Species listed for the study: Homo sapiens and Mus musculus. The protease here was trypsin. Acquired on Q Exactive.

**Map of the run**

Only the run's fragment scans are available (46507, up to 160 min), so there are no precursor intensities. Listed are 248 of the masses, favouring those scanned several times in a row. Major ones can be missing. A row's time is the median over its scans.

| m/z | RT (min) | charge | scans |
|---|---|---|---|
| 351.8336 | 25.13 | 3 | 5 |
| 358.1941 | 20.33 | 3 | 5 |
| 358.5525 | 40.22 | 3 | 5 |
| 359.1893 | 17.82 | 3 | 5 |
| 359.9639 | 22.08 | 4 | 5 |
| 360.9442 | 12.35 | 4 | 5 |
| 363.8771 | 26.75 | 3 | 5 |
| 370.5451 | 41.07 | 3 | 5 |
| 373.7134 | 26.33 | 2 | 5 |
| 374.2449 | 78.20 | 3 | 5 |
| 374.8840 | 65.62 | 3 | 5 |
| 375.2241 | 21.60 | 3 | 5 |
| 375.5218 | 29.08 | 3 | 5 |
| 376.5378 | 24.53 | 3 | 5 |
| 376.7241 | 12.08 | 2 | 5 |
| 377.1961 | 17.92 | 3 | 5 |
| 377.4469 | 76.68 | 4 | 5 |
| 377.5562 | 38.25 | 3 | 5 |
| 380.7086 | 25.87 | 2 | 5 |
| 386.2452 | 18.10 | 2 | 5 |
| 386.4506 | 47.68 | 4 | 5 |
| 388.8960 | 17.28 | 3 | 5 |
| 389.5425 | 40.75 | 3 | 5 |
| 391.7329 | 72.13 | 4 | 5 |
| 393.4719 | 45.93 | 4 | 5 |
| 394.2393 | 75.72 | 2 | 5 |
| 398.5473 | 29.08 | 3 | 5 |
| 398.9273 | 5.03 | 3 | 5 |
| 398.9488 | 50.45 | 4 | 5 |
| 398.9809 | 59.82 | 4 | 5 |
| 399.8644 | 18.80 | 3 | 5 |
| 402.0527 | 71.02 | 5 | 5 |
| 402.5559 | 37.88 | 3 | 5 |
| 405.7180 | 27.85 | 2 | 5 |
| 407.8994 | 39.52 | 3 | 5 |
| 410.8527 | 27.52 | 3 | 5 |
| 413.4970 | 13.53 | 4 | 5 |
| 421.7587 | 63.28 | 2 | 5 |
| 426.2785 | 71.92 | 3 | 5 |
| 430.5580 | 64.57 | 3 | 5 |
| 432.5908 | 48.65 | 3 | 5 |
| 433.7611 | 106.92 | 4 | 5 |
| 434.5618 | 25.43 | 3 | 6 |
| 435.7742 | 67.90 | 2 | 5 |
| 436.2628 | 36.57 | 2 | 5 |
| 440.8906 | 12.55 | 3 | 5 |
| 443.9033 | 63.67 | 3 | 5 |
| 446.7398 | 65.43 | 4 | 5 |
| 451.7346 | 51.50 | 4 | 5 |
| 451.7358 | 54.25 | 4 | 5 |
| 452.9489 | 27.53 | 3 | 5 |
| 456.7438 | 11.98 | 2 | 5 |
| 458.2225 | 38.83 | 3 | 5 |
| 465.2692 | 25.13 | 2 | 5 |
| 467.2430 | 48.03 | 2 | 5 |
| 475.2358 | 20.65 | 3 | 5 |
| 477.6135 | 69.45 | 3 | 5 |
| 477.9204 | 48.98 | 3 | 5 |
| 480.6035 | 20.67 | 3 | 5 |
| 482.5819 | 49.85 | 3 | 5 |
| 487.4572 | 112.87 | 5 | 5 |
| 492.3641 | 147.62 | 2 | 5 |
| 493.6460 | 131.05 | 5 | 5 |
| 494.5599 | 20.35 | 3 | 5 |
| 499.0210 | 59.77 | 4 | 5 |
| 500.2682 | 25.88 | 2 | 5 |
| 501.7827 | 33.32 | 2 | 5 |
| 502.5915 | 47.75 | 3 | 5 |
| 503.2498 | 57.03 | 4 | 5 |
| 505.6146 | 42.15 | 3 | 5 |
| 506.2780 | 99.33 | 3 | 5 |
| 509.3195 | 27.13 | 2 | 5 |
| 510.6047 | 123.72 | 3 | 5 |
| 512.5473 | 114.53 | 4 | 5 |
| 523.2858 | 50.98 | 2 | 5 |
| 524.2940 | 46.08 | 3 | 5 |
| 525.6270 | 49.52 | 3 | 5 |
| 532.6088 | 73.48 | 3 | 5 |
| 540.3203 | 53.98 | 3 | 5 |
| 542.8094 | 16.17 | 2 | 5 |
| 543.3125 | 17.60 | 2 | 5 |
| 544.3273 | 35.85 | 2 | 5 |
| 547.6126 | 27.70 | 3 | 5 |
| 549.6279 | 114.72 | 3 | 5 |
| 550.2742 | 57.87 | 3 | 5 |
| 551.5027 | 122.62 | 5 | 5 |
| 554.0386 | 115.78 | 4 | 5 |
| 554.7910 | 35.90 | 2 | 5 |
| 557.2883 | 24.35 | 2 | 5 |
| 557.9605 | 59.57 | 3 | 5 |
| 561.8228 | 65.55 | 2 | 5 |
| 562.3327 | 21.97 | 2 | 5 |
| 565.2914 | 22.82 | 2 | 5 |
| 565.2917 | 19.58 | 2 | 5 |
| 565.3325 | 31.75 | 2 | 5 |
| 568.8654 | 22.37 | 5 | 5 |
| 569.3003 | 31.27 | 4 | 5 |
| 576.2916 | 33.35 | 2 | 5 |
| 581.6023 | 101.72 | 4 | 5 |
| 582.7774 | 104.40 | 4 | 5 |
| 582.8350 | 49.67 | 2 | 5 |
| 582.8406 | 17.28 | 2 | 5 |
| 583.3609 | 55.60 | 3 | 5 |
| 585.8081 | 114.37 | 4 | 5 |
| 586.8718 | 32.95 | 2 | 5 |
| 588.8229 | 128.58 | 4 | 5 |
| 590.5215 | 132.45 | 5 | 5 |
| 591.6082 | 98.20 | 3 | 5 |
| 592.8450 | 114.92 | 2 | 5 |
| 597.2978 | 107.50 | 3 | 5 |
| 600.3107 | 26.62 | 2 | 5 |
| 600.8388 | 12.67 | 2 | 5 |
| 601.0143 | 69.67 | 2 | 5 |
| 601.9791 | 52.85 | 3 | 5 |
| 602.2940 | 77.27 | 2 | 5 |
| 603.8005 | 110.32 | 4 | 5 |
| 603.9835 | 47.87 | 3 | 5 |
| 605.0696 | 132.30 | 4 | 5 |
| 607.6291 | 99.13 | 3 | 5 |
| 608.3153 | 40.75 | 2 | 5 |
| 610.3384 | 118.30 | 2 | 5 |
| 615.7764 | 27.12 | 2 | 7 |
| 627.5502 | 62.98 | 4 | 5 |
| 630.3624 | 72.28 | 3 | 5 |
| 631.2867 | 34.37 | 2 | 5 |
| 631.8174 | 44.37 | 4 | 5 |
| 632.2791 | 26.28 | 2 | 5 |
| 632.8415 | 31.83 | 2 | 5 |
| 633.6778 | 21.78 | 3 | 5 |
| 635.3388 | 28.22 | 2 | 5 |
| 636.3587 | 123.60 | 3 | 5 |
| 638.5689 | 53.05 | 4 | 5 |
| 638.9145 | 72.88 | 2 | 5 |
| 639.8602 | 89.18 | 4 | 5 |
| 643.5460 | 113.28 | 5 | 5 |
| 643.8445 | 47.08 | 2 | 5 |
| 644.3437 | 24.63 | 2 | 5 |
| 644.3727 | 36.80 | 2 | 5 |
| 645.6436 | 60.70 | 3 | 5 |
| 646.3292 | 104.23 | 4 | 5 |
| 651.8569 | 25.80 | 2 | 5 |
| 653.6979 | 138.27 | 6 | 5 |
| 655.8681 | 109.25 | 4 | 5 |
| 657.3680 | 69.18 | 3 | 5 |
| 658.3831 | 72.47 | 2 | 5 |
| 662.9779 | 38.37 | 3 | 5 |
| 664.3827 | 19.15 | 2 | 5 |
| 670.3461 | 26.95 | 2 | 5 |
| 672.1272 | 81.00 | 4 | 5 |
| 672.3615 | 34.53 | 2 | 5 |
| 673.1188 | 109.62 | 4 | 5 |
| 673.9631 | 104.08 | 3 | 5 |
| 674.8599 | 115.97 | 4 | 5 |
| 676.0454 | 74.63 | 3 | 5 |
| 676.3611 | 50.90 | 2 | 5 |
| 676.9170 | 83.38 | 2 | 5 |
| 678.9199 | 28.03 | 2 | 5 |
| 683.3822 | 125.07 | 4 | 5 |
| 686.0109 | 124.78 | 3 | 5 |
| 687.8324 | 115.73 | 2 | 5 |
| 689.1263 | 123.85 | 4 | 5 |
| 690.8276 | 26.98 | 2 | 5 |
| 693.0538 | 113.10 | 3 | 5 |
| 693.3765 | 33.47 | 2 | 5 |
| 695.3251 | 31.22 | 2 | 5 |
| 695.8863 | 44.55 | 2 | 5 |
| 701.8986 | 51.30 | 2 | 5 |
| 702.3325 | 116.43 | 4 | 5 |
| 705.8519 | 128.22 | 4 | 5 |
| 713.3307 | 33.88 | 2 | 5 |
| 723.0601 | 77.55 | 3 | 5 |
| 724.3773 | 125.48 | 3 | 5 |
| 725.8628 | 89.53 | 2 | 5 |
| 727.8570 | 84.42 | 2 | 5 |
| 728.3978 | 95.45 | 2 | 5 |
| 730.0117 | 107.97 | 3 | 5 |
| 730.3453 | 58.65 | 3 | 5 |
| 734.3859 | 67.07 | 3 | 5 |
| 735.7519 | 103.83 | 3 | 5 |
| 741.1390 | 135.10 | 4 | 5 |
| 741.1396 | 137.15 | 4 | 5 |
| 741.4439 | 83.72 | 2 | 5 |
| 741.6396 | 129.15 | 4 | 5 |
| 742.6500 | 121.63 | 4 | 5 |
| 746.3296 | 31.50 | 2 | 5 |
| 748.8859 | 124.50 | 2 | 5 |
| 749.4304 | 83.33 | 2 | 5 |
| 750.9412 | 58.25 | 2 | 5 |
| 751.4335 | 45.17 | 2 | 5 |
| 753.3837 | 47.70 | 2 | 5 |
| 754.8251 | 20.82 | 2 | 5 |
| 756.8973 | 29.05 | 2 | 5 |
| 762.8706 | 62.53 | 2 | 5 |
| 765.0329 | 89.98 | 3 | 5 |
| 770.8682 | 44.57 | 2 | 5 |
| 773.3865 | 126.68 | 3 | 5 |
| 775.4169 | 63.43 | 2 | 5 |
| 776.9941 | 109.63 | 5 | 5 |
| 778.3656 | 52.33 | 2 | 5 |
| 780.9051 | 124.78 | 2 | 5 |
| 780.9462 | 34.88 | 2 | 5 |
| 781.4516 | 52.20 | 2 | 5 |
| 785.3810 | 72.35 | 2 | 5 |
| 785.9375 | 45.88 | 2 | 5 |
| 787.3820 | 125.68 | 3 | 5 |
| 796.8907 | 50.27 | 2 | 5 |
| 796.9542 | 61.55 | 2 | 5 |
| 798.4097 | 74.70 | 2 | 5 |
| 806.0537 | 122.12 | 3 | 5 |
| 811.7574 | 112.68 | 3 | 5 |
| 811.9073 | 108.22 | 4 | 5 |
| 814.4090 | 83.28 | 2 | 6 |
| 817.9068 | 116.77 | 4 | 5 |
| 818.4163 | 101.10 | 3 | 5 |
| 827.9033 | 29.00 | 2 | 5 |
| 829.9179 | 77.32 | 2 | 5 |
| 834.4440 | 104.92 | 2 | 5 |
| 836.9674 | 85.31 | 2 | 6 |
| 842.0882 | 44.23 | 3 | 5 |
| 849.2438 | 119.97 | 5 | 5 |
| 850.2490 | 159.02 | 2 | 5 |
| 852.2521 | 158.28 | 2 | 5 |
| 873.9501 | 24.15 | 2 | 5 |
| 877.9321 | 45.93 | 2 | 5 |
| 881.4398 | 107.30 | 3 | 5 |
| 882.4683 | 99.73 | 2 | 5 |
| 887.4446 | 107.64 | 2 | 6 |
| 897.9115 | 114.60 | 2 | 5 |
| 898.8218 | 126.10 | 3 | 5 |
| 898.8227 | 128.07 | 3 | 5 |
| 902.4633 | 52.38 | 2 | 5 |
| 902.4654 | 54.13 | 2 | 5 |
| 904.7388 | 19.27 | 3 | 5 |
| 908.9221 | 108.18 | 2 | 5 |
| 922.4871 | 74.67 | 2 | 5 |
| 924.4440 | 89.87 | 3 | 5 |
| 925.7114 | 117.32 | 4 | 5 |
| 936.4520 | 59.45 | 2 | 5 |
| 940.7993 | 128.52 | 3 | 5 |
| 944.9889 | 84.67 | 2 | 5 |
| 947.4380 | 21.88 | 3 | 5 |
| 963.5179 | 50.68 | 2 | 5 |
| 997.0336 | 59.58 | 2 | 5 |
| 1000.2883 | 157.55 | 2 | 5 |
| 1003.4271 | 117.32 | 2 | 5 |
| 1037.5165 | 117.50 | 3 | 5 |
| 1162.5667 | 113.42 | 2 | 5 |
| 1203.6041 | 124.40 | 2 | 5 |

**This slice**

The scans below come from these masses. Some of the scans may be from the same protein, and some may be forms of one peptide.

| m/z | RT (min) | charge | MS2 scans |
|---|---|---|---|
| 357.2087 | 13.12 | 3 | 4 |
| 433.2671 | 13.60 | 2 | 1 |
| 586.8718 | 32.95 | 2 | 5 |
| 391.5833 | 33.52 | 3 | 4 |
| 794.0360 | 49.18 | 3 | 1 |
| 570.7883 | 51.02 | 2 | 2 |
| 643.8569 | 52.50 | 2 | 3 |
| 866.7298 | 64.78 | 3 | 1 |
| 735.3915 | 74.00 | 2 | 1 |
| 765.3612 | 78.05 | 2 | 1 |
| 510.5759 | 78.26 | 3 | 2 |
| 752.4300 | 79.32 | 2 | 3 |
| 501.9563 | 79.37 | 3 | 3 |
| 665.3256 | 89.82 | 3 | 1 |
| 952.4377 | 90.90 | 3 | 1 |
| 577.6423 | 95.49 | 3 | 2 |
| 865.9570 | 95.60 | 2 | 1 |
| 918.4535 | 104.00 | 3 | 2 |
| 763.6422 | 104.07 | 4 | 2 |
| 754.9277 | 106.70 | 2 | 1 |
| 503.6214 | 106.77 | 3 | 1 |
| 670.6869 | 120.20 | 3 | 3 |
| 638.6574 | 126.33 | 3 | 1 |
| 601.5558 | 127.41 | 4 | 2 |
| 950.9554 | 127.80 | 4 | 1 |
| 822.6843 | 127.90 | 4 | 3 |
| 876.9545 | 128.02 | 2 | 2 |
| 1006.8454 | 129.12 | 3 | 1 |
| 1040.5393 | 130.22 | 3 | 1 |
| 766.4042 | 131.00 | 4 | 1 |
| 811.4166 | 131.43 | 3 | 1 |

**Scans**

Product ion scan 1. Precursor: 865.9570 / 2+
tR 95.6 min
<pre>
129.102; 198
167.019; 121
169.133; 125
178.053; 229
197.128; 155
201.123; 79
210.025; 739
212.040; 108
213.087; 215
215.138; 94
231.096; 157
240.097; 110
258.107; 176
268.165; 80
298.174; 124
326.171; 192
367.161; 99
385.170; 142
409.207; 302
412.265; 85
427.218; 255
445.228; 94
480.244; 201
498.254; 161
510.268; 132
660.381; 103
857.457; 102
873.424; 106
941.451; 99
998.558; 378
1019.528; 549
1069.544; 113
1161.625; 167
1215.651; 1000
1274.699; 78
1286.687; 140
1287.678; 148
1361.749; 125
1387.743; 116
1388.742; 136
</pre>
Fragment assignments:
y1-H2O	129.102
internal PV-CO	169.133
internal PV	197.128
b2-H2O	213.087
internal TI	215.138
b2	231.096
internal APV	268.165
b3-H2O	326.171
y3	412.265
b4-H2O	427.218
b4	445.228
b5-H2O	498.254
y8++	510.268
y5	660.381
y8	1019.528
y10	1215.651
y11	1286.687
y12	1387.743
y12 M+1	1388.742
Match: ETITAPVPFDFTHKK (near certain, 99%)
Source protein: Elongation factor G, mitochondrial (GFM1, Q96RP9)

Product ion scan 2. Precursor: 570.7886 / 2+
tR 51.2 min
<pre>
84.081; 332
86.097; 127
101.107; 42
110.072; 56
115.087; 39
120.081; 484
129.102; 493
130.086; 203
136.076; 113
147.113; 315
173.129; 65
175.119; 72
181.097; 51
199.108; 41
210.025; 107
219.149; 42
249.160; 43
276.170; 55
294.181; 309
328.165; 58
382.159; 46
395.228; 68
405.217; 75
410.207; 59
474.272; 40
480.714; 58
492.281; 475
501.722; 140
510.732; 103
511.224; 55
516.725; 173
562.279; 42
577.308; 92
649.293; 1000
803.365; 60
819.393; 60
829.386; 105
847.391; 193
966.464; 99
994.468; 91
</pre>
Fragment assignments:
imm. K-NH3	84.081
imm. K	101.107
imm. F	120.081
y1-H2O	129.102
y1-NH3	130.086
y1	147.113
internal PT-H2O	181.097
internal PT	199.108
y2-H2O	276.170
y2	294.181
y3	395.228
y4-H2O	474.272
y4	492.281
p-NH3++	562.279
b5	649.293
a7	819.393
b7-H2O	829.386
b7	847.391
a8	966.464
b8	994.468
Match: FTREDPTFK (near certain, 99%)
Source protein: Elongation factor G, mitochondrial (GFM1, Q96RP9)

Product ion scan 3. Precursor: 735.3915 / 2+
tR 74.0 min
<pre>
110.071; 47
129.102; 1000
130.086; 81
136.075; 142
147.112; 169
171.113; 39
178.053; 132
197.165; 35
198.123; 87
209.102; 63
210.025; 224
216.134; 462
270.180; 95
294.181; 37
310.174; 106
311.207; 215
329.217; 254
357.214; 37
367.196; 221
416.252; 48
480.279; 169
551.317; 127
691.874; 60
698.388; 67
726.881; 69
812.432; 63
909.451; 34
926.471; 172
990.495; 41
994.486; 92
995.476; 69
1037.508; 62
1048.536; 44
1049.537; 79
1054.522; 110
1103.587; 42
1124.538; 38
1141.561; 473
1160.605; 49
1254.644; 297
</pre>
Fragment assignments:
y1-H2O	129.102
y1-NH3	130.086
imm. Y	136.075
y1	147.112
internal LG	171.113
b2-H2O	198.123
b2	216.134
y2	310.174
b3-H2O	311.207
b3	329.217
y3	367.196
b4	416.252
y4	480.279
y5	551.317
y12++	691.874
y6	698.388
p-NH3++	726.881
y7	812.432
y8-NH3	909.451
y8	926.471
b9	990.495
y9-NH3	1037.508
y9	1054.522
b10	1103.587
y10-NH3	1124.538
y10	1141.561
b11	1160.605
y11	1254.644
Match: SKLSQNNFALGYK (near certain, 99%)
Source protein: Non-selective voltage-gated ion channel VDAC3 (VDAC3, Q9Y277)

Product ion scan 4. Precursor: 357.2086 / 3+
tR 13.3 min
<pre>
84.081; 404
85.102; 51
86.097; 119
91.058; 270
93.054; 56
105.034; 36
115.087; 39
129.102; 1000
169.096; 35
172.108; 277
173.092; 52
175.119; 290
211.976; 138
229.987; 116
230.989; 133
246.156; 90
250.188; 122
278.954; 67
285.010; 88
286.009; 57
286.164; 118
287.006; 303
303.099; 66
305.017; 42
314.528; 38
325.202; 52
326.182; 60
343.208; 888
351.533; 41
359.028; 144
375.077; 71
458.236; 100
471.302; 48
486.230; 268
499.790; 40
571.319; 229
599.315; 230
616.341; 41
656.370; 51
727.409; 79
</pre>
Fragment assignments:
imm. K-NH3	84.081
imm. L/I	86.097
y3++	172.108
a2	173.092
y1	175.119
y2	246.156
y3-NH3	326.182
y3	343.208
p-NH3+++	351.533
a4	458.236
y4	471.302
b4	486.230
y8++	499.790
a5	571.319
b5	599.315
b6	727.409
Match: AERELKPAR (near certain, 99%)
Source protein: ATP synthase F(1) complex subunit gamma, mitochondrial (ATP5F1C, P36542)

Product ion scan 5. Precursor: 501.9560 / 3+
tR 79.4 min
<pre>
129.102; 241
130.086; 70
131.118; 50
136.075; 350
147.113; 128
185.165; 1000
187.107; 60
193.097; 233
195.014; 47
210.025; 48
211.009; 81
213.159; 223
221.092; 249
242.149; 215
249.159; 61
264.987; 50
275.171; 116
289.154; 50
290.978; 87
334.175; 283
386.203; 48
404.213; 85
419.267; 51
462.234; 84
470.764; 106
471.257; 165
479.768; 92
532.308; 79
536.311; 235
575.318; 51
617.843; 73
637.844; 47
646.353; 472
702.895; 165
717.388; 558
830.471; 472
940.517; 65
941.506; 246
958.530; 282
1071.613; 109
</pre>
Fragment assignments:
y1-H2O	129.102
y1-NH3	130.086
imm. Y	136.075
y1	147.113
a2	185.165
internal GY-CO	193.097
b2	213.159
internal GY	221.092
internal IQ	242.149
y3	275.171
internal LGY	334.175
y4-H2O	386.203
y4	404.213
internal GYIQ	462.234
y9-H2O++	470.764
y9-NH3++	471.257
y9++	479.768
y5	532.308
y10++	536.311
y11++	617.843
y12-NH3++	637.844
y12++	646.353
y13++	702.895
y7	717.388
y8	830.471
y9-H2O	940.517
y9-NH3	941.506
y9	958.530
y10	1071.613
Match: VLGYIQLGQKEGAK (near certain, 99%)
Source protein: Aldehyde dehydrogenase X, mitochondrial (ALDH1B1, P30837)

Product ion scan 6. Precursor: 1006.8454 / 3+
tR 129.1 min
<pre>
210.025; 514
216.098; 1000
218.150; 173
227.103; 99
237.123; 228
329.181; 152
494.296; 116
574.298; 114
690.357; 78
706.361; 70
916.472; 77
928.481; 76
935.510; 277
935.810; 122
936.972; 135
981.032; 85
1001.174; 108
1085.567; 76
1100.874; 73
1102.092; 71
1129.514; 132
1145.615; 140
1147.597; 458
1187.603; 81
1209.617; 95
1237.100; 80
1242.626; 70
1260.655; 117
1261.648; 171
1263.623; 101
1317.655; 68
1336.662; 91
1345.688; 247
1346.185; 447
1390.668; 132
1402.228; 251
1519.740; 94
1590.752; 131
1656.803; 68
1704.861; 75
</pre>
Fragment assignments:
b2	216.098
y2	218.150
b3	329.181
y4	494.296
y10++	574.298
b13-NH3++	706.361
y16++	916.472
y8	935.510
p-NH3+++	1001.174
y10	1147.597
b11	1187.603
y21++	1209.617
y11	1261.648
y24-H2O++	1336.662
y24++	1345.688
y24++ M+1	1346.185
y12	1390.668
y25++	1402.228
y13	1519.740
y14	1590.752
Match: SQIGNTESELKKLAEENPDLQEAYIAK (very likely, 90%)
Source protein: Ganglioside-induced differentiation-associated protein 1 (GDAP1, Q8TB36)

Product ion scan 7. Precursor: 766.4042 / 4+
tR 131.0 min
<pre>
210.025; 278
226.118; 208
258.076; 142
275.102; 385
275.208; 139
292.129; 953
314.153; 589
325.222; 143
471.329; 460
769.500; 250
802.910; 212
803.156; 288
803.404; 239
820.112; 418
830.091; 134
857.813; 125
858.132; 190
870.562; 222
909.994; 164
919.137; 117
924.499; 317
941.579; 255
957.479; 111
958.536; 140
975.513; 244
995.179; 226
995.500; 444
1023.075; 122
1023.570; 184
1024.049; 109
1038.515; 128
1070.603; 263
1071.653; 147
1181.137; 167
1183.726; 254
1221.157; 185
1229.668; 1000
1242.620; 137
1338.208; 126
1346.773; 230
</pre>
Fragment assignments:
internal QP	226.118
b2-NH3	275.102
y2	275.208
b2	292.129
internal PCL	314.153
internal PVK	325.222
y4	471.329
y7	769.500
y22+++	820.112
y23+++	857.813
y25+++	924.499
y9	941.579
y17++	958.536
y18++	1023.075
y18++ M+1	1023.570
y10	1070.603
y21++	1181.137
y11	1183.726
y22-NH3++	1221.157
y22++	1229.668
y12	1346.773
Match: YQPCLPSTQEDVINKYLEATGQLPVKK (near certain, 99%)
Source protein: Elongation factor G, mitochondrial (GFM1, Q96RP9)

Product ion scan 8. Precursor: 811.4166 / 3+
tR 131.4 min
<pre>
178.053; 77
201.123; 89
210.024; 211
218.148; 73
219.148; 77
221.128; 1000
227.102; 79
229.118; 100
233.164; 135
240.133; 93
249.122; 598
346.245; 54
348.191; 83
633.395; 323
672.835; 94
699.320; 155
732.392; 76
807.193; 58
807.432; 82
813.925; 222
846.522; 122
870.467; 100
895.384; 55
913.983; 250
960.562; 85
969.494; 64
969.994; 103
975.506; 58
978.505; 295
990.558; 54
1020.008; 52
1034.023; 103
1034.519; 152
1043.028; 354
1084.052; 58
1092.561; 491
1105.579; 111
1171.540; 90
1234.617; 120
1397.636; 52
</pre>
Fragment assignments:
y2-NH3	201.123
y2	218.148
a2	221.128
internal VE	229.118
b2	249.122
y3	346.245
b3	348.191
y12++	732.392
y13++	813.925
y14++	870.467
y15++	913.983
y16-H2O++	969.494
y16-NH3++	969.994
y16++	978.505
y17-H2O++	1034.023
y17-NH3++	1034.519
y17++	1043.028
y18-NH3++	1084.052
y18++	1092.561
Match: TFVEESIYNEFLERTVEKAK (near certain, 99%)
Source protein: Aldehyde dehydrogenase X, mitochondrial (ALDH1B1, P30837)

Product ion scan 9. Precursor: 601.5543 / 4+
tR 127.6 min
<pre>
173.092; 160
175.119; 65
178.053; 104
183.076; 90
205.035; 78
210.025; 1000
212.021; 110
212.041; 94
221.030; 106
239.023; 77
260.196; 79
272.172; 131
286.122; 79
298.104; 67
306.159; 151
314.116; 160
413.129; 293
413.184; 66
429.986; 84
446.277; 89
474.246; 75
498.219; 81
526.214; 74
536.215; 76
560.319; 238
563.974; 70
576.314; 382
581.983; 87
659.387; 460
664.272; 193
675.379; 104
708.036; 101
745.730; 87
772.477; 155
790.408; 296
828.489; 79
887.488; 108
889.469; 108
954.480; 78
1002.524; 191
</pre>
Fragment assignments:
y1	175.119
y2	306.159
y4	536.215
y5	664.272
b8	954.480
Match: FGERGFFIKPTVFGGVQDDMR (very likely, 90%)
Source protein: Aldehyde dehydrogenase X, mitochondrial (ALDH1B1, P30837)

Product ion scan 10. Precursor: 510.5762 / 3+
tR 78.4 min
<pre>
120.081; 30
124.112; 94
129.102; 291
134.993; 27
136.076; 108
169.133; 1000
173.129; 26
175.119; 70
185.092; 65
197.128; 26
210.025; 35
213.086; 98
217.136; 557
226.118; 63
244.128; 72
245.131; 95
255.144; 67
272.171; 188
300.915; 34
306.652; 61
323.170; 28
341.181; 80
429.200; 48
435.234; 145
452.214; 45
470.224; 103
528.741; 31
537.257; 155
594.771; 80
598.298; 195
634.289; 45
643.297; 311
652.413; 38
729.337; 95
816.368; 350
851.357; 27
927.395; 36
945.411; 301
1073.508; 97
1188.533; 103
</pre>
Fragment assignments:
imm. Y	136.076
y1	175.119
internal PD-CO	185.092
internal PD	213.086
a2	217.136
internal DK	244.128
b2	245.131
y2-NH3	255.144
y2	272.171
internal PDK	341.181
y10+++	429.200
y3	435.234
internal PDKE	470.224
y8-NH3++	528.741
y8++	537.257
y9++	594.771
y4	598.298
y10-H2O++	634.289
y10++	643.297
y5	729.337
y6	816.368
y7-H2O	927.395
y7	945.411
y8	1073.508
y9	1188.533
Match: LMPDKESMYYPR (near certain, 99%)
Source protein: Ganglioside-induced differentiation-associated protein 1 (GDAP1, Q8TB36)

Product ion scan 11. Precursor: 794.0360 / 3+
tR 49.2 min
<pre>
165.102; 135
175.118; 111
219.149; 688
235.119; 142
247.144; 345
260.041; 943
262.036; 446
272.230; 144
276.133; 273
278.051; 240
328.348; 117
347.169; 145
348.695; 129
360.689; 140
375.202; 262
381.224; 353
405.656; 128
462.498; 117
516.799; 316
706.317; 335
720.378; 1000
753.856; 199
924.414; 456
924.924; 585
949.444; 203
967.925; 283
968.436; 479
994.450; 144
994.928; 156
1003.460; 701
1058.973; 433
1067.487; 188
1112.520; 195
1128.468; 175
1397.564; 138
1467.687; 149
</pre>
Fragment assignments:
a2	219.149
internal PH	235.119
b2	247.144
internal FQ	276.133
internal FQA	347.169
y6++	360.689
b3	375.202
y3	381.224
y6	720.378
y13++	753.856
y16++	924.414
y16++ M+1	924.924
y9	949.444
y17++	967.925
y18-H2O++	994.450
y18-NH3++	994.928
y18++	1003.460
y19-NH3++	1058.973
y19++	1067.487
y10	1112.520
Match: VFQASPEDHEKYGGDPQNPHK (very likely, 90%)
Source protein: Large ribosomal subunit protein uL30m (MRPL30, Q8TCC3)

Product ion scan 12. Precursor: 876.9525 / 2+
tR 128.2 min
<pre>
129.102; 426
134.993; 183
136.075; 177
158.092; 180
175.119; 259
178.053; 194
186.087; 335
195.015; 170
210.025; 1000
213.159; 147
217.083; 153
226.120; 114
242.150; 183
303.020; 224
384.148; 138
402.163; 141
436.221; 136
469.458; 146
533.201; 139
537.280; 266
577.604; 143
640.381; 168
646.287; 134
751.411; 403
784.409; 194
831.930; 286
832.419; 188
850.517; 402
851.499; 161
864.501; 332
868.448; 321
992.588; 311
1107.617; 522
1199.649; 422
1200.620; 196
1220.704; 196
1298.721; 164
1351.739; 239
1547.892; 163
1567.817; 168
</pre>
Fragment assignments:
a2	158.092
y1	175.119
b2	186.087
internal SE	217.083
b4-H2O	384.148
b4	402.163
b5	533.201
y4	537.280
b6	646.287
y6	751.411
y13++	784.409
y7	864.501
p-NH3++	868.448
y8	992.588
y9	1107.617
y10	1220.704
y11	1351.739
y13	1567.817
Match: NASEMIDKLTLTFNR (near certain, 99%)
Source protein: ATP synthase F(1) complex subunit gamma, mitochondrial (ATP5F1C, P36542)

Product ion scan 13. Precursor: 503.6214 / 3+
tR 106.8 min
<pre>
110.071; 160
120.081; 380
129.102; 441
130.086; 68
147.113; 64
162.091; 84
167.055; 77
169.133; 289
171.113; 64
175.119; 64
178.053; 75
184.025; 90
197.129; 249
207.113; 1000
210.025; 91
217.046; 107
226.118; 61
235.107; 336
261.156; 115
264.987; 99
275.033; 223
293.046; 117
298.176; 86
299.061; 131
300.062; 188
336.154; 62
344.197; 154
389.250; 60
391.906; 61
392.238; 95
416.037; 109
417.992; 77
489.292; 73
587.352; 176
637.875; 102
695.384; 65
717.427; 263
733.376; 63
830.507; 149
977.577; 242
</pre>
Fragment assignments:
imm. F	120.081
y1-H2O	129.102
y1-NH3	130.086
y1	147.113
internal PV-CO	169.133
internal LG	171.113
internal PV	197.129
a2	207.113
b2	235.107
y2	261.156
internal TPV	298.176
b3	336.154
internal PVF	344.197
y3	389.250
y11+++	391.906
y9++	489.292
y11++	587.352
y12++	637.875
y7	717.427
y8	830.507
y9	977.577
Match: SFTPVFLGSALKNK (near certain, 99%)
Source protein: Elongation factor G, mitochondrial (GFM1, Q96RP9)

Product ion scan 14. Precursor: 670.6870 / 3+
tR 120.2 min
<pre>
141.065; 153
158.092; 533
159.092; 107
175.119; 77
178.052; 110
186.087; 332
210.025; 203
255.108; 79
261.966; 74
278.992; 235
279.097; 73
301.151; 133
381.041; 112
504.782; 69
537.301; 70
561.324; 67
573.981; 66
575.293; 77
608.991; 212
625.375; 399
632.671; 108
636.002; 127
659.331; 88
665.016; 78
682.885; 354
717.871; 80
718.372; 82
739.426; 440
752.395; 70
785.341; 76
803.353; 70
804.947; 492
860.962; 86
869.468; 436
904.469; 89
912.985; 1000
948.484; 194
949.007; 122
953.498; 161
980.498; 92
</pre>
Against scan 12, the neutral mass is about 257.15 Da heavier. Recurring here: scan 12's b2 and y1. Shifted by that mass, divided by the ion's charge: that scan's y13++ to 912.985 (y15++ here).
Fragment assignments:
a2	158.092
y1	175.119
b2	186.087
b3-H2O	255.108
y8++	504.782
y9++	561.324
y15+++	608.991
y10++	625.375
y16+++	632.671
p-NH3+++	665.016
y11++	682.885
y12++	739.426
y13++	804.947
y14-NH3++	860.962
y14++	869.468
y15-NH3++	904.469
y15++	912.985
Match: NASEMIDKLTLTFNRTR (near certain, 99%)
Source protein: ATP synthase F(1) complex subunit gamma, mitochondrial (ATP5F1C, P36542)

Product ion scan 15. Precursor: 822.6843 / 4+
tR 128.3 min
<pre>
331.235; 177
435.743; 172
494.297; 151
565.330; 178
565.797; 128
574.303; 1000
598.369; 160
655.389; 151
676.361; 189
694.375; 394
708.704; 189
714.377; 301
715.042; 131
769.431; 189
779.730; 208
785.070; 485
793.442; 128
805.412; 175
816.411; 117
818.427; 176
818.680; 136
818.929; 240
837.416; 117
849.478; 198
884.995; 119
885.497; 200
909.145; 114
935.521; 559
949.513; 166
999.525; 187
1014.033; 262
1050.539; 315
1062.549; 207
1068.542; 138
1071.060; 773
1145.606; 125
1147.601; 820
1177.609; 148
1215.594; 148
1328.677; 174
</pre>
Against scan 6, this peptide measures about 269.19 Da heavier. Shared peaks include that scan's y4, y8, y10 and y10++. Shifted by that mass: scan 6's b3 to 598.369 (b5 here).
Fragment assignments:
y3	331.235
b8++	435.743
y4	494.297
y5	565.330
y10-NH3++	565.797
y10++	574.303
b5	598.369
b6	655.389
b18+++	676.361
y6	694.375
b19+++	714.377
b7	769.431
b21+++	785.070
y7-NH3	805.412
p-NH3++++	818.427
p-NH3++++ M+1	818.680
p-NH3++++ M+2	818.929
b15++	849.478
b16++	884.995
b16++ M+1	885.497
y8	935.521
b17++	949.513
b9	999.525
b18++	1014.033
y9	1050.539
b19-NH3++	1062.549
b10-H2O	1068.542
b19++	1071.060
y10	1147.601
b11	1215.594
b12	1328.677
Match: IRSQIGNTESELKKLAEENPDLQEAYIAK (near certain, 99%)
Source protein: Ganglioside-induced differentiation-associated protein 1 (GDAP1, Q8TB36)

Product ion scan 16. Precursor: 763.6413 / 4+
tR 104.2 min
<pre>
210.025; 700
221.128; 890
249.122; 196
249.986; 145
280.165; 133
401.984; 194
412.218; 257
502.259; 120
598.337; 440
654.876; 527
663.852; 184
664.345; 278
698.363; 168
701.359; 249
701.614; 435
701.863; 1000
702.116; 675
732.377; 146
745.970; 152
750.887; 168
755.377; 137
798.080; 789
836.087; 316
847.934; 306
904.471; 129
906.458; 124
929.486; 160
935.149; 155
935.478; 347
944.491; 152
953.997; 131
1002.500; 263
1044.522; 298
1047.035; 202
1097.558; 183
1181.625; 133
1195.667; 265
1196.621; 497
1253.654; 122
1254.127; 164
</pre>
Fragment assignments:
a2	221.128
b2	249.122
internal PTVN	412.218
y20+++	698.363
y13++	701.359
y27++++	701.614
y27++++ M+1	701.863
y27++++ M+2	702.116
y14++	750.887
y23+++	798.080
y24+++	836.087
y16++	847.934
y17++	904.471
y27+++	935.149
y27+++ M+1	935.478
y18++	953.997
y20++	1047.035
y21++	1097.558
y23++	1196.621
y24++	1253.654
Match: TFPTVNPTTGEVIGHVAEGDRADVDRAVK (very likely, 90%)
Source protein: Aldehyde dehydrogenase X, mitochondrial (ALDH1B1, P30837)

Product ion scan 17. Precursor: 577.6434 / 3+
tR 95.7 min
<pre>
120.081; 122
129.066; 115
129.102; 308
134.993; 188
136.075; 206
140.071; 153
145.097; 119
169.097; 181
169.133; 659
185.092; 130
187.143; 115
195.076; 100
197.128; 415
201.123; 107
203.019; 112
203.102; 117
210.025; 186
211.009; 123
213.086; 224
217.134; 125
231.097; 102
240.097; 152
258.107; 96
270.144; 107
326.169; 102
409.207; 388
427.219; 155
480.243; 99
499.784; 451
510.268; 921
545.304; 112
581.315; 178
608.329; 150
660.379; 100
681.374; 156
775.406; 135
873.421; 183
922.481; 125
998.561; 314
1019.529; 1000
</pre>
Same neutral mass as scan 1, at another charge and at about the same time. Recurring here: scan 1's b2, y5, y8 and y8++.
Fragment assignments:
imm. F	120.081
y1-H2O	129.102
a2	203.102
b2-H2O	213.086
b2	231.097
internal TAP	270.144
b3-H2O	326.169
b4-H2O	427.219
y8++	510.268
y10++	608.329
y5	660.379
y6	775.406
y7	922.481
y8	1019.529
Match: ETITAPVPFDFTHKK (very likely, 90%)
Source protein: Elongation factor G, mitochondrial (GFM1, Q96RP9)

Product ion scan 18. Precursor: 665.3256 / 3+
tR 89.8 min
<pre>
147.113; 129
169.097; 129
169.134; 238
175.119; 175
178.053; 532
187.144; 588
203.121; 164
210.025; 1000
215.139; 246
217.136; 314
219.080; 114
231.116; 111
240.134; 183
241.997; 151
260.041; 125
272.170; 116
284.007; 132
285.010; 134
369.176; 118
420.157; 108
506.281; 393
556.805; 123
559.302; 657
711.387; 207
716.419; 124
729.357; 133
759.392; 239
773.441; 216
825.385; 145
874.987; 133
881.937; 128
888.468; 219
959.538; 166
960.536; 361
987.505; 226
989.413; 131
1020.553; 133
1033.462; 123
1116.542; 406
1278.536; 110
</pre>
Fragment assignments:
y1	175.119
a2	219.080
y2	272.170
y4	506.281
y6	716.419
y7	773.441
y8	888.468
b9-H2O	989.413
b12	1278.536
Match: DMPRSEFGSVDGPLPHPR (very likely, 90%)
Source protein: Transport and Golgi organization protein 1 homolog (MIA3, Q5JRA6)

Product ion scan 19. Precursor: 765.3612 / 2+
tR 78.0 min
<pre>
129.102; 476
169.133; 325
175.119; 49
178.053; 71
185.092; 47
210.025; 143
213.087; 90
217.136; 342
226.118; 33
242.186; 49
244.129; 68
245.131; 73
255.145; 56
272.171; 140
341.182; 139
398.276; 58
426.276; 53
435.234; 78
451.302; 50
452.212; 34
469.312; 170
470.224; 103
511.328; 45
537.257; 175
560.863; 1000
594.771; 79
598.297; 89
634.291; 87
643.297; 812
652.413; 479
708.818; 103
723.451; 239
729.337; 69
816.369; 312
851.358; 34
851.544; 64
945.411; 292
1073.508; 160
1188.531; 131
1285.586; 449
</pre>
The same neutral mass as scan 10, in a different charge state and at about the same time. Shared peaks include that scan's y5, y6, y7, y8, y8++, y9, y9++ and y10++.
Fragment assignments:
y1	175.119
internal PD-CO	185.092
internal PD	213.087
a2	217.136
internal DK	244.129
b2	245.131
y2-NH3	255.145
y2	272.171
internal PDK	341.182
y3	435.234
internal PDKE	470.224
y8++	537.257
y9++	594.771
y4	598.297
y10-H2O++	634.291
y10++	643.297
y11++	708.818
y5	729.337
y6	816.369
y7	945.411
y8	1073.508
y9	1188.531
y10	1285.586
Match: LMPDKESMYYPR (near certain, 99%)
Source protein: Ganglioside-induced differentiation-associated protein 1 (GDAP1, Q8TB36)

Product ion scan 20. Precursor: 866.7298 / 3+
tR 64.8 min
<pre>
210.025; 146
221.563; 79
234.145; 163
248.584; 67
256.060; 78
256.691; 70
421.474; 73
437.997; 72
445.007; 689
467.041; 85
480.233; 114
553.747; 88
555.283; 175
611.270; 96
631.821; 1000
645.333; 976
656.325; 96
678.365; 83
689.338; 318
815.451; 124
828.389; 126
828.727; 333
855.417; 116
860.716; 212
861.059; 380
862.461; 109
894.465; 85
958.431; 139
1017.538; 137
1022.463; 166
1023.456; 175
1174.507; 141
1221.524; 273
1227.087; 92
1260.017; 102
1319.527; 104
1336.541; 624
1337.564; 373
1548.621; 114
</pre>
Fragment assignments:
y2	234.145
b4	480.233
b10++	553.747
y5	555.283
b11++	611.270
y11++	631.821
y12++	689.338
y22+++	828.389
y22+++ M+1	828.727
p-H2O+++	860.716
p-NH3+++	861.059
y8	894.465
b18++	1022.463
b21-NH3++	1174.507
b11	1221.524
b12-NH3	1319.527
b12	1336.541
b14	1548.621
Match: DRAHPAAEEEDDPDRPIEFSSSK (very likely, 90%)
Source protein: Ubiquinol-cytochrome c reductase complex assembly factor 4 (UQCC4, Q4G0I0)

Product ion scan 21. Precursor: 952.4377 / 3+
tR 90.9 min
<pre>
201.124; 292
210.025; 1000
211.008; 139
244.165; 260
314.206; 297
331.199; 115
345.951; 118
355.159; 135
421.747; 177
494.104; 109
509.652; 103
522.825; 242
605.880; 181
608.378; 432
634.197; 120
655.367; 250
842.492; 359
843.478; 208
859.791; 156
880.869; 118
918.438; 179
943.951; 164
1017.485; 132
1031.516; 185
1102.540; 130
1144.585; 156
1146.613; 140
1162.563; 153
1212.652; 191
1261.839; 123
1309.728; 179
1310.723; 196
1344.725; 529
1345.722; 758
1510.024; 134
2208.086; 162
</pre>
Fragment assignments:
y2	244.165
internal PGEA	355.159
y8++	421.747
y6	608.378
y13++	655.367
y8	842.492
y19++	1017.485
y12	1212.652
y13	1309.728
y13 M+1	1310.723
Match: LGSTSSNSSC[+57.0215]SSTEC[+57.0215]PGEAIPHPPGLPK with an M+1 precursor (toss-up, 60%)
Source protein: Pancreatic progenitor cell differentiation and proliferation factor (PPDPF, Q9H3Y8), if the peptide is right

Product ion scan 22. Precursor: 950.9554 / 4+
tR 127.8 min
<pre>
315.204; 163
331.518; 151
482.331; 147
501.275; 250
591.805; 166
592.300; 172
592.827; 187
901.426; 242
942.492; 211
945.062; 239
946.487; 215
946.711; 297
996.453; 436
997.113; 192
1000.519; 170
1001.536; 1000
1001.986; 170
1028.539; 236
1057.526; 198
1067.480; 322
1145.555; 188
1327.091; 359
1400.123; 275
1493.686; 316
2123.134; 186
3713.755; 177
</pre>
Fragment assignments: -
Match: not identified

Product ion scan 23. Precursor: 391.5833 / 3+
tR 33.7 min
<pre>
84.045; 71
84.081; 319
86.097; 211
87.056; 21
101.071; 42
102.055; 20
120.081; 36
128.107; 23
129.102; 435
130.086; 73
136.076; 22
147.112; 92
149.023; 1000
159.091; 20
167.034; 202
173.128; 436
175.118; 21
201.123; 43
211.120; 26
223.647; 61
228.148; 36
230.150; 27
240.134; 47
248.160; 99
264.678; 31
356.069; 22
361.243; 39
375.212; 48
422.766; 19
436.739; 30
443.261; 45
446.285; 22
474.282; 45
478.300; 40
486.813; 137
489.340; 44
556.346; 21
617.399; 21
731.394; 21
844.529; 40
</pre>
Fragment assignments:
imm. Q-NH3	84.045
imm. K-NH3	84.081
imm. L/I	86.097
imm. N	87.056
imm. Q	101.071
y1-H2O	129.102
y1-NH3	130.086
y1	147.112
a2	173.128
b2	201.123
y2-H2O	230.150
y2	248.160
y3	361.243
y7++	422.766
b4	443.261
y8-NH3++	478.300
y8++	486.813
y4	489.340
b5	556.346
y5	617.399
y7	844.529
Match: SIKNIQKITK (near certain, 99%)
Source protein: ATP synthase F(1) complex subunit gamma, mitochondrial (ATP5F1C, P36542)

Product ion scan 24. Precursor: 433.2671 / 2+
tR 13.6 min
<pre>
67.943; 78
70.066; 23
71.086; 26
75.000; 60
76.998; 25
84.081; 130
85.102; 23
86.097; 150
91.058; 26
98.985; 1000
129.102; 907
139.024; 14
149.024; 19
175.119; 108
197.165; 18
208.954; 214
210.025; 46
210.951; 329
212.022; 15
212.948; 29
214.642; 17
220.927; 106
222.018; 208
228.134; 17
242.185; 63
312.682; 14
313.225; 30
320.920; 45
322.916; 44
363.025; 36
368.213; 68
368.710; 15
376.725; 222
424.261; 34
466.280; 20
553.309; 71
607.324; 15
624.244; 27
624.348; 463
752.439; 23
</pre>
Fragment assignments:
imm. K-NH3	84.081
imm. L/I	86.097
y1	175.119
b2	242.185
y5++	312.682
b3	313.225
y6-NH3++	368.213
y6++	376.725
p-H2O++	424.261
y3	466.280
y4	553.309
y5-NH3	607.324
y5	624.348
y6	752.439
Match: LKASYKR (near certain, 98%)
Source protein: Non-selective voltage-gated ion channel VDAC3 (VDAC3, Q9Y277)

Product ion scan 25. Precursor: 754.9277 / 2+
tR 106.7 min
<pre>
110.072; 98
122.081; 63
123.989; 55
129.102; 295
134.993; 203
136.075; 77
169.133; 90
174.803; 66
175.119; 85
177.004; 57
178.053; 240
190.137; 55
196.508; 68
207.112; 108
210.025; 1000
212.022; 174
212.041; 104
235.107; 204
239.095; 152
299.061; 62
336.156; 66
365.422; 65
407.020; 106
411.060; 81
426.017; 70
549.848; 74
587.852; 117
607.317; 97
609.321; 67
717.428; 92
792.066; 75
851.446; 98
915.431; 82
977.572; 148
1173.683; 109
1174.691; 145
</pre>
Same neutral mass as scan 13, at another charge and at about the same time. Shared peaks include that scan's b2, b3, y7 and y9.
Fragment assignments:
y1-H2O	129.102
a2	207.112
b2	235.107
b3	336.156
y7	717.428
y9	977.572
y11	1173.683
y11 M+1	1174.691
Match: SFTPVFLGSALKNK (very likely, 90%)
Source protein: Elongation factor G, mitochondrial (GFM1, Q96RP9)

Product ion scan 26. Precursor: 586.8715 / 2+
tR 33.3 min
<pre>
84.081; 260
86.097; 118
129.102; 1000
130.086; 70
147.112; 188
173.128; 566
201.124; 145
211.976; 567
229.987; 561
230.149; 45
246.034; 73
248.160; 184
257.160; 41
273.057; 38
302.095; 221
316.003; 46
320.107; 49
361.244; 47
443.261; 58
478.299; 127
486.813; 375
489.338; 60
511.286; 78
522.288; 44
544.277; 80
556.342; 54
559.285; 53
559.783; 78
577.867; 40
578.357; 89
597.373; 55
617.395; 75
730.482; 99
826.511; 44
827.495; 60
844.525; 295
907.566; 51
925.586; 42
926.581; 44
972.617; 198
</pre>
The same neutral mass as scan 23, at another charge and at about the same time. Recurring here: that scan's b5, y1, y2, y3, y4, y5, y7 and y8++.
Fragment assignments:
imm. K-NH3	84.081
imm. L/I	86.097
y1-H2O	129.102
y1-NH3	130.086
y1	147.112
a2	173.128
b2	201.124
y2-H2O	230.149
y2	248.160
internal QK	257.160
y3	361.244
b4	443.261
y8-NH3++	478.299
y8++	486.813
y4	489.338
b5	556.342
p-H2O++	577.867
p-NH3++	578.357
y5	617.395
y6	730.482
y7-H2O	826.511
y7-NH3	827.495
y7	844.525
b8-H2O	907.566
b8	925.586
b8 M+1	926.581
y8	972.617
Match: SIKNIQKITK (near certain, 99%)
Source protein: ATP synthase F(1) complex subunit gamma, mitochondrial (ATP5F1C, P36542)

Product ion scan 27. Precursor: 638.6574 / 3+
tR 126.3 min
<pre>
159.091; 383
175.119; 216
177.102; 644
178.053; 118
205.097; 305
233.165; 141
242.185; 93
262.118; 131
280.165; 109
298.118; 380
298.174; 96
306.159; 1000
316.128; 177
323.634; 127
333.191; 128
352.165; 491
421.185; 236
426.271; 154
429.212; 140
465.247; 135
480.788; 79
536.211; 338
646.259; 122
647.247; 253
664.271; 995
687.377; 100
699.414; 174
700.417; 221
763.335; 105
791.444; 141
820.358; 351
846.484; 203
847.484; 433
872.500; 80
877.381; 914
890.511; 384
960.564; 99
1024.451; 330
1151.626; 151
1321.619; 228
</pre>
Relative to scan 9, this peptide measures about 489.24 Da lighter. The peaks in common include that scan's y1, y2, y4 and y5. Moved by the same mass: scan 9's b8 to 465.247 (b4 here).
Fragment assignments:
y1	175.119
a2	177.102
b2	205.097
internal IK	242.185
internal FGG	262.118
internal PTV-H2O	280.165
internal PTV	298.174
y2	306.159
y5-H2O++	323.634
b3	352.165
y3	421.185
internal KPTV	426.271
b4	465.247
y4	536.211
y5-H2O	646.259
y5-NH3	647.247
y5	664.271
y6	763.335
b7	791.444
y7	820.358
b8-H2O	872.500
y8	877.381
b8	890.511
y9	1024.451
b11	1151.626
y12	1321.619
Match: GFFIKPTVFGGVQDDMR (near certain, 99%)
Source protein: Aldehyde dehydrogenase X, mitochondrial (ALDH1B1, P30837)

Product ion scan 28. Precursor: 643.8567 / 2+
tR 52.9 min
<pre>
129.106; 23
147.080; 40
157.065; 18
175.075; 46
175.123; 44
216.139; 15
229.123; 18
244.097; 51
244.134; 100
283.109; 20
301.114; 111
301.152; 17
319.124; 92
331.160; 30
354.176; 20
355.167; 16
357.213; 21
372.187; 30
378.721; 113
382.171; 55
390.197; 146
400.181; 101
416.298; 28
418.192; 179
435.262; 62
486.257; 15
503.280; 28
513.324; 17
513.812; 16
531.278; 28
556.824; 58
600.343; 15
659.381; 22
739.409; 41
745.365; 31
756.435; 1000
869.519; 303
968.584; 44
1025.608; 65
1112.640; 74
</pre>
Fragment assignments:
b4-H2O	301.114
b4	319.124
internal SSGV	331.160
internal NEK-H2O	354.176
internal SGVI	357.213
internal NEK	372.187
y6++	378.721
a5	390.197
b5-H2O	400.181
y3	416.298
b5	418.192
y7++	435.262
a6	503.280
b6	531.278
y10++	556.824
y11++	600.343
y5	659.381
y6-NH3	739.409
y6	756.435
y7	869.519
y8	968.584
y9	1025.608
y10	1112.640
Match: SSSGVIPNEKIR (near certain, 99%)
Source protein: Elongation factor G, mitochondrial (GFM1, Q96RP9)

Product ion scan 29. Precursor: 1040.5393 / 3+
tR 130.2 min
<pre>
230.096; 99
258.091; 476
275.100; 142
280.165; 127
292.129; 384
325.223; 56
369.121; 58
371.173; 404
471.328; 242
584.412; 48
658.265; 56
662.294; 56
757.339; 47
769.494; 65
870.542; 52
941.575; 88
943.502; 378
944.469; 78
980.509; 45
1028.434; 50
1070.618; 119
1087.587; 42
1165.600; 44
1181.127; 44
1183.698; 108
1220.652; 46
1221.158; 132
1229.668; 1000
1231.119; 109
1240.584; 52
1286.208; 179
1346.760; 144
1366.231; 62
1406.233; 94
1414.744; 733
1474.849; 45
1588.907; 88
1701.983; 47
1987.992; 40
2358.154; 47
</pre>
Relative to scan 7, this peptide measures about 57.01 Da heavier. Shared peaks include scan 7's b2, y4, y7, y9, y10, y12, y21++ and y22++. Shifted by that mass, divided by the ion's charge: scan 7's y25+++ to 943.502.
Fragment assignments:
internal PC[+57.0215]-CO	230.096
internal PC[+57.0215]	258.091
b2-NH3	275.100
b2	292.129
internal PVK	325.223
b3-H2O	371.173
y4	471.328
y5	584.412
internal PSTQED	658.265
b5	662.294
y7	769.494
y8	870.542
y9	941.575
y25+++	943.502
y10	1070.618
y21++	1181.127
y11	1183.698
y22-H2O++	1220.652
y22-NH3++	1221.158
y22++	1229.668
y23++	1286.208
y12	1346.760
y24++	1366.231
y25-NH3++	1406.233
y25++	1414.744
y13	1474.849
y14	1588.907
y15	1701.983
Match: YQPC[+57.0215]LPSTQEDVINKYLEATGQLPVKK (near certain, 99%)
Source protein: Elongation factor G, mitochondrial (GFM1, Q96RP9)

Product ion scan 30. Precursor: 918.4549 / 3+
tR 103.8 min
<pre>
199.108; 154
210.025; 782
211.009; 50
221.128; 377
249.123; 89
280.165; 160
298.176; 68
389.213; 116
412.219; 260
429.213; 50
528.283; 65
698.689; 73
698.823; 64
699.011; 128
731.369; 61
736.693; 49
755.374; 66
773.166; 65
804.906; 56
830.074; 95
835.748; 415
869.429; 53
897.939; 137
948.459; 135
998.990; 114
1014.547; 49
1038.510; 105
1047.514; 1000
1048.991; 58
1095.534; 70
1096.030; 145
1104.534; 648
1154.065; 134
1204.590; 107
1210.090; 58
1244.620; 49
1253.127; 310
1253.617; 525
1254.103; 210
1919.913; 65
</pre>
Against scan 16, this peptide measures about 298.19 Da lighter. Recurring here: scan 16's b2. Shifted by that mass, divided by the ion's charge: that scan's y17++ to 755.374 (y14++ here), y18++ to 804.906 (y15++ here), y20++ to 897.939 (y17++ here), y21++ to 948.459 (y18++ here), y23++ to 1047.514 (y20++ here).
Fragment assignments:
internal PT	199.108
a2	221.128
b2	249.123
internal PTV-H2O	280.165
internal PTV	298.176
y3	389.213
internal PTVN	412.219
b4-H2O	429.213
b5-H2O	528.283
y14++	755.374
y15++	804.906
y24+++	835.748
y16++	869.429
y17++	897.939
y18++	948.459
y19++	998.990
y20-H2O++	1038.510
y20++	1047.514
y21-H2O++	1095.534
y21-NH3++	1096.030
y21++	1104.534
y22++	1154.065
y23++	1204.590
b12	1244.620
y24++	1253.127
Match: TFPTVNPTTGEVIGHVAEGDRADVDR (near certain, 99%)
Source protein: Aldehyde dehydrogenase X, mitochondrial (ALDH1B1, P30837)

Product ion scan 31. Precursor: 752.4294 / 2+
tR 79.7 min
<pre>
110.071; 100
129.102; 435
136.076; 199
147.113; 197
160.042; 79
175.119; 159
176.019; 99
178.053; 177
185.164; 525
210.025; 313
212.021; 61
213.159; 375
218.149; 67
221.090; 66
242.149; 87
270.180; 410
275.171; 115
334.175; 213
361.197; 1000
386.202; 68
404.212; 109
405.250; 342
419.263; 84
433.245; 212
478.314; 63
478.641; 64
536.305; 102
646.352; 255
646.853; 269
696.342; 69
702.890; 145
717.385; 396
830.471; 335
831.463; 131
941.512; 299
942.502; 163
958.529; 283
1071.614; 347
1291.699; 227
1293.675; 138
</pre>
The same neutral mass as scan 5, at another charge and at about the same time. Shared peaks include that scan's y4, y7, y8, y9, y10, y10++, y12++ and y13++.
Fragment assignments:
y1-H2O	129.102
imm. Y	136.076
y1	147.113
a2	185.164
b2	213.159
y2	218.149
internal GY	221.090
internal IQ	242.149
b3	270.180
y3	275.171
internal LGY	334.175
y4-H2O	386.202
y4	404.212
a4	405.250
b4	433.245
y10++	536.305
y12++	646.352
y12++ M+1	646.853
y13++	702.890
y7	717.385
y8	830.471
y9	958.529
y10	1071.614
y12	1291.699
Match: VLGYIQLGQKEGAK (near certain, 99%)
Source protein: Aldehyde dehydrogenase X, mitochondrial (ALDH1B1, P30837)

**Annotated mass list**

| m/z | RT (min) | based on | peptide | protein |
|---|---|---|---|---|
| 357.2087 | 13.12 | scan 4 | AERELKPAR | ATP5F1C |
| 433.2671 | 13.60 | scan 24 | LKASYKR | VDAC3 |
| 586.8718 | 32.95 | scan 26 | SIKNIQKITK | ATP5F1C |
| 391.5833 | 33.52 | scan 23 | SIKNIQKITK | ATP5F1C |
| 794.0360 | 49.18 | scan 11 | VFQASPEDHEKYGGDPQNPHK | MRPL30 |
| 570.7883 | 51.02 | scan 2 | FTREDPTFK | GFM1 |
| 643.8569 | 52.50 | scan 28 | SSSGVIPNEKIR | GFM1 |
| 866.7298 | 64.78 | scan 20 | DRAHPAAEEEDDPDRPIEFSSSK | UQCC4 |
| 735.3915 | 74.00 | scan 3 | SKLSQNNFALGYK | VDAC3 |
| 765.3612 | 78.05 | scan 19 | LMPDKESMYYPR | GDAP1 |
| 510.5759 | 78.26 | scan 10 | LMPDKESMYYPR | GDAP1 |
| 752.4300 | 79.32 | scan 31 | VLGYIQLGQKEGAK | ALDH1B1 |
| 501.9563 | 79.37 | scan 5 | VLGYIQLGQKEGAK | ALDH1B1 |
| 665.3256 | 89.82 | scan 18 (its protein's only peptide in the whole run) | DMPRSEFGSVDGPLPHPR | MIA3 (rests on one peptide) |
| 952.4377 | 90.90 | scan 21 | LGSTSSNSSC[+57.0215]SSTEC[+57.0215]PGEAIPHPPGLPK with an M+1 precursor (uncertain) | PPDPF, if the peptide is right |
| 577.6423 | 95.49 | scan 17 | ETITAPVPFDFTHKK | GFM1 |
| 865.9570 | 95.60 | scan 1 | ETITAPVPFDFTHKK | GFM1 |
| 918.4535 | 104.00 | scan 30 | TFPTVNPTTGEVIGHVAEGDRADVDR | ALDH1B1 |
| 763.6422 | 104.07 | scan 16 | TFPTVNPTTGEVIGHVAEGDRADVDRAVK | ALDH1B1 |
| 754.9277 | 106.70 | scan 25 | SFTPVFLGSALKNK | GFM1 |
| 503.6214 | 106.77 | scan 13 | SFTPVFLGSALKNK | GFM1 |
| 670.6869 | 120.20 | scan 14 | NASEMIDKLTLTFNRTR | ATP5F1C |
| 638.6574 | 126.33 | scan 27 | GFFIKPTVFGGVQDDMR | ALDH1B1 |
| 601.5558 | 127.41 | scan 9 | FGERGFFIKPTVFGGVQDDMR | ALDH1B1 |
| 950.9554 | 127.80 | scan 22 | unknown | - |
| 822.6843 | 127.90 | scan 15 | IRSQIGNTESELKKLAEENPDLQEAYIAK | GDAP1 |
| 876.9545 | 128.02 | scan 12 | NASEMIDKLTLTFNR | ATP5F1C |
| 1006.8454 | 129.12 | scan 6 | SQIGNTESELKKLAEENPDLQEAYIAK | GDAP1 |
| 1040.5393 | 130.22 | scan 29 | YQPC[+57.0215]LPSTQEDVINKYLEATGQLPVKK | GFM1 |
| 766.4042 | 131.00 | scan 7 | YQPCLPSTQEDVINKYLEATGQLPVKK | GFM1 |
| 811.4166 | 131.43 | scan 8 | TFVEESIYNEFLERTVEKAK | ALDH1B1 |

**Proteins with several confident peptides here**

- Scans 1, 2, 7, 13, 17, 25, 28 and 29: 5 peptides of Elongation factor G, mitochondrial (GFM1, Q96RP9). These scans cover residues 36-47, 291-304, 473-481, 527-541 and 720-746 of its 751 residues.
- Scans 3 and 24: 2 peptides of Non-selective voltage-gated ion channel VDAC3 (VDAC3, Q9Y277). These scans cover residues 114-120 and 162-174 of its 283 residues.
- Scans 4, 12, 14, 23 and 26: 4 peptides of ATP synthase F(1) complex subunit gamma, mitochondrial (ATP5F1C, P36542). These scans cover residues 37-46, 59-67 and 263-279 of its 298 residues.
- Scans 5, 8, 9, 16, 27, 30 and 31: 6 peptides of Aldehyde dehydrogenase X, mitochondrial (ALDH1B1, P30837). These scans cover residues 53-81, 325-344, 370-383 and 391-411 of its 517 residues.
- Scans 6, 10, 15 and 19: 3 peptides of Ganglioside-induced differentiation-associated protein 1 (GDAP1, Q8TB36). These scans cover residues 109-120 and 160-188 of its 358 residues.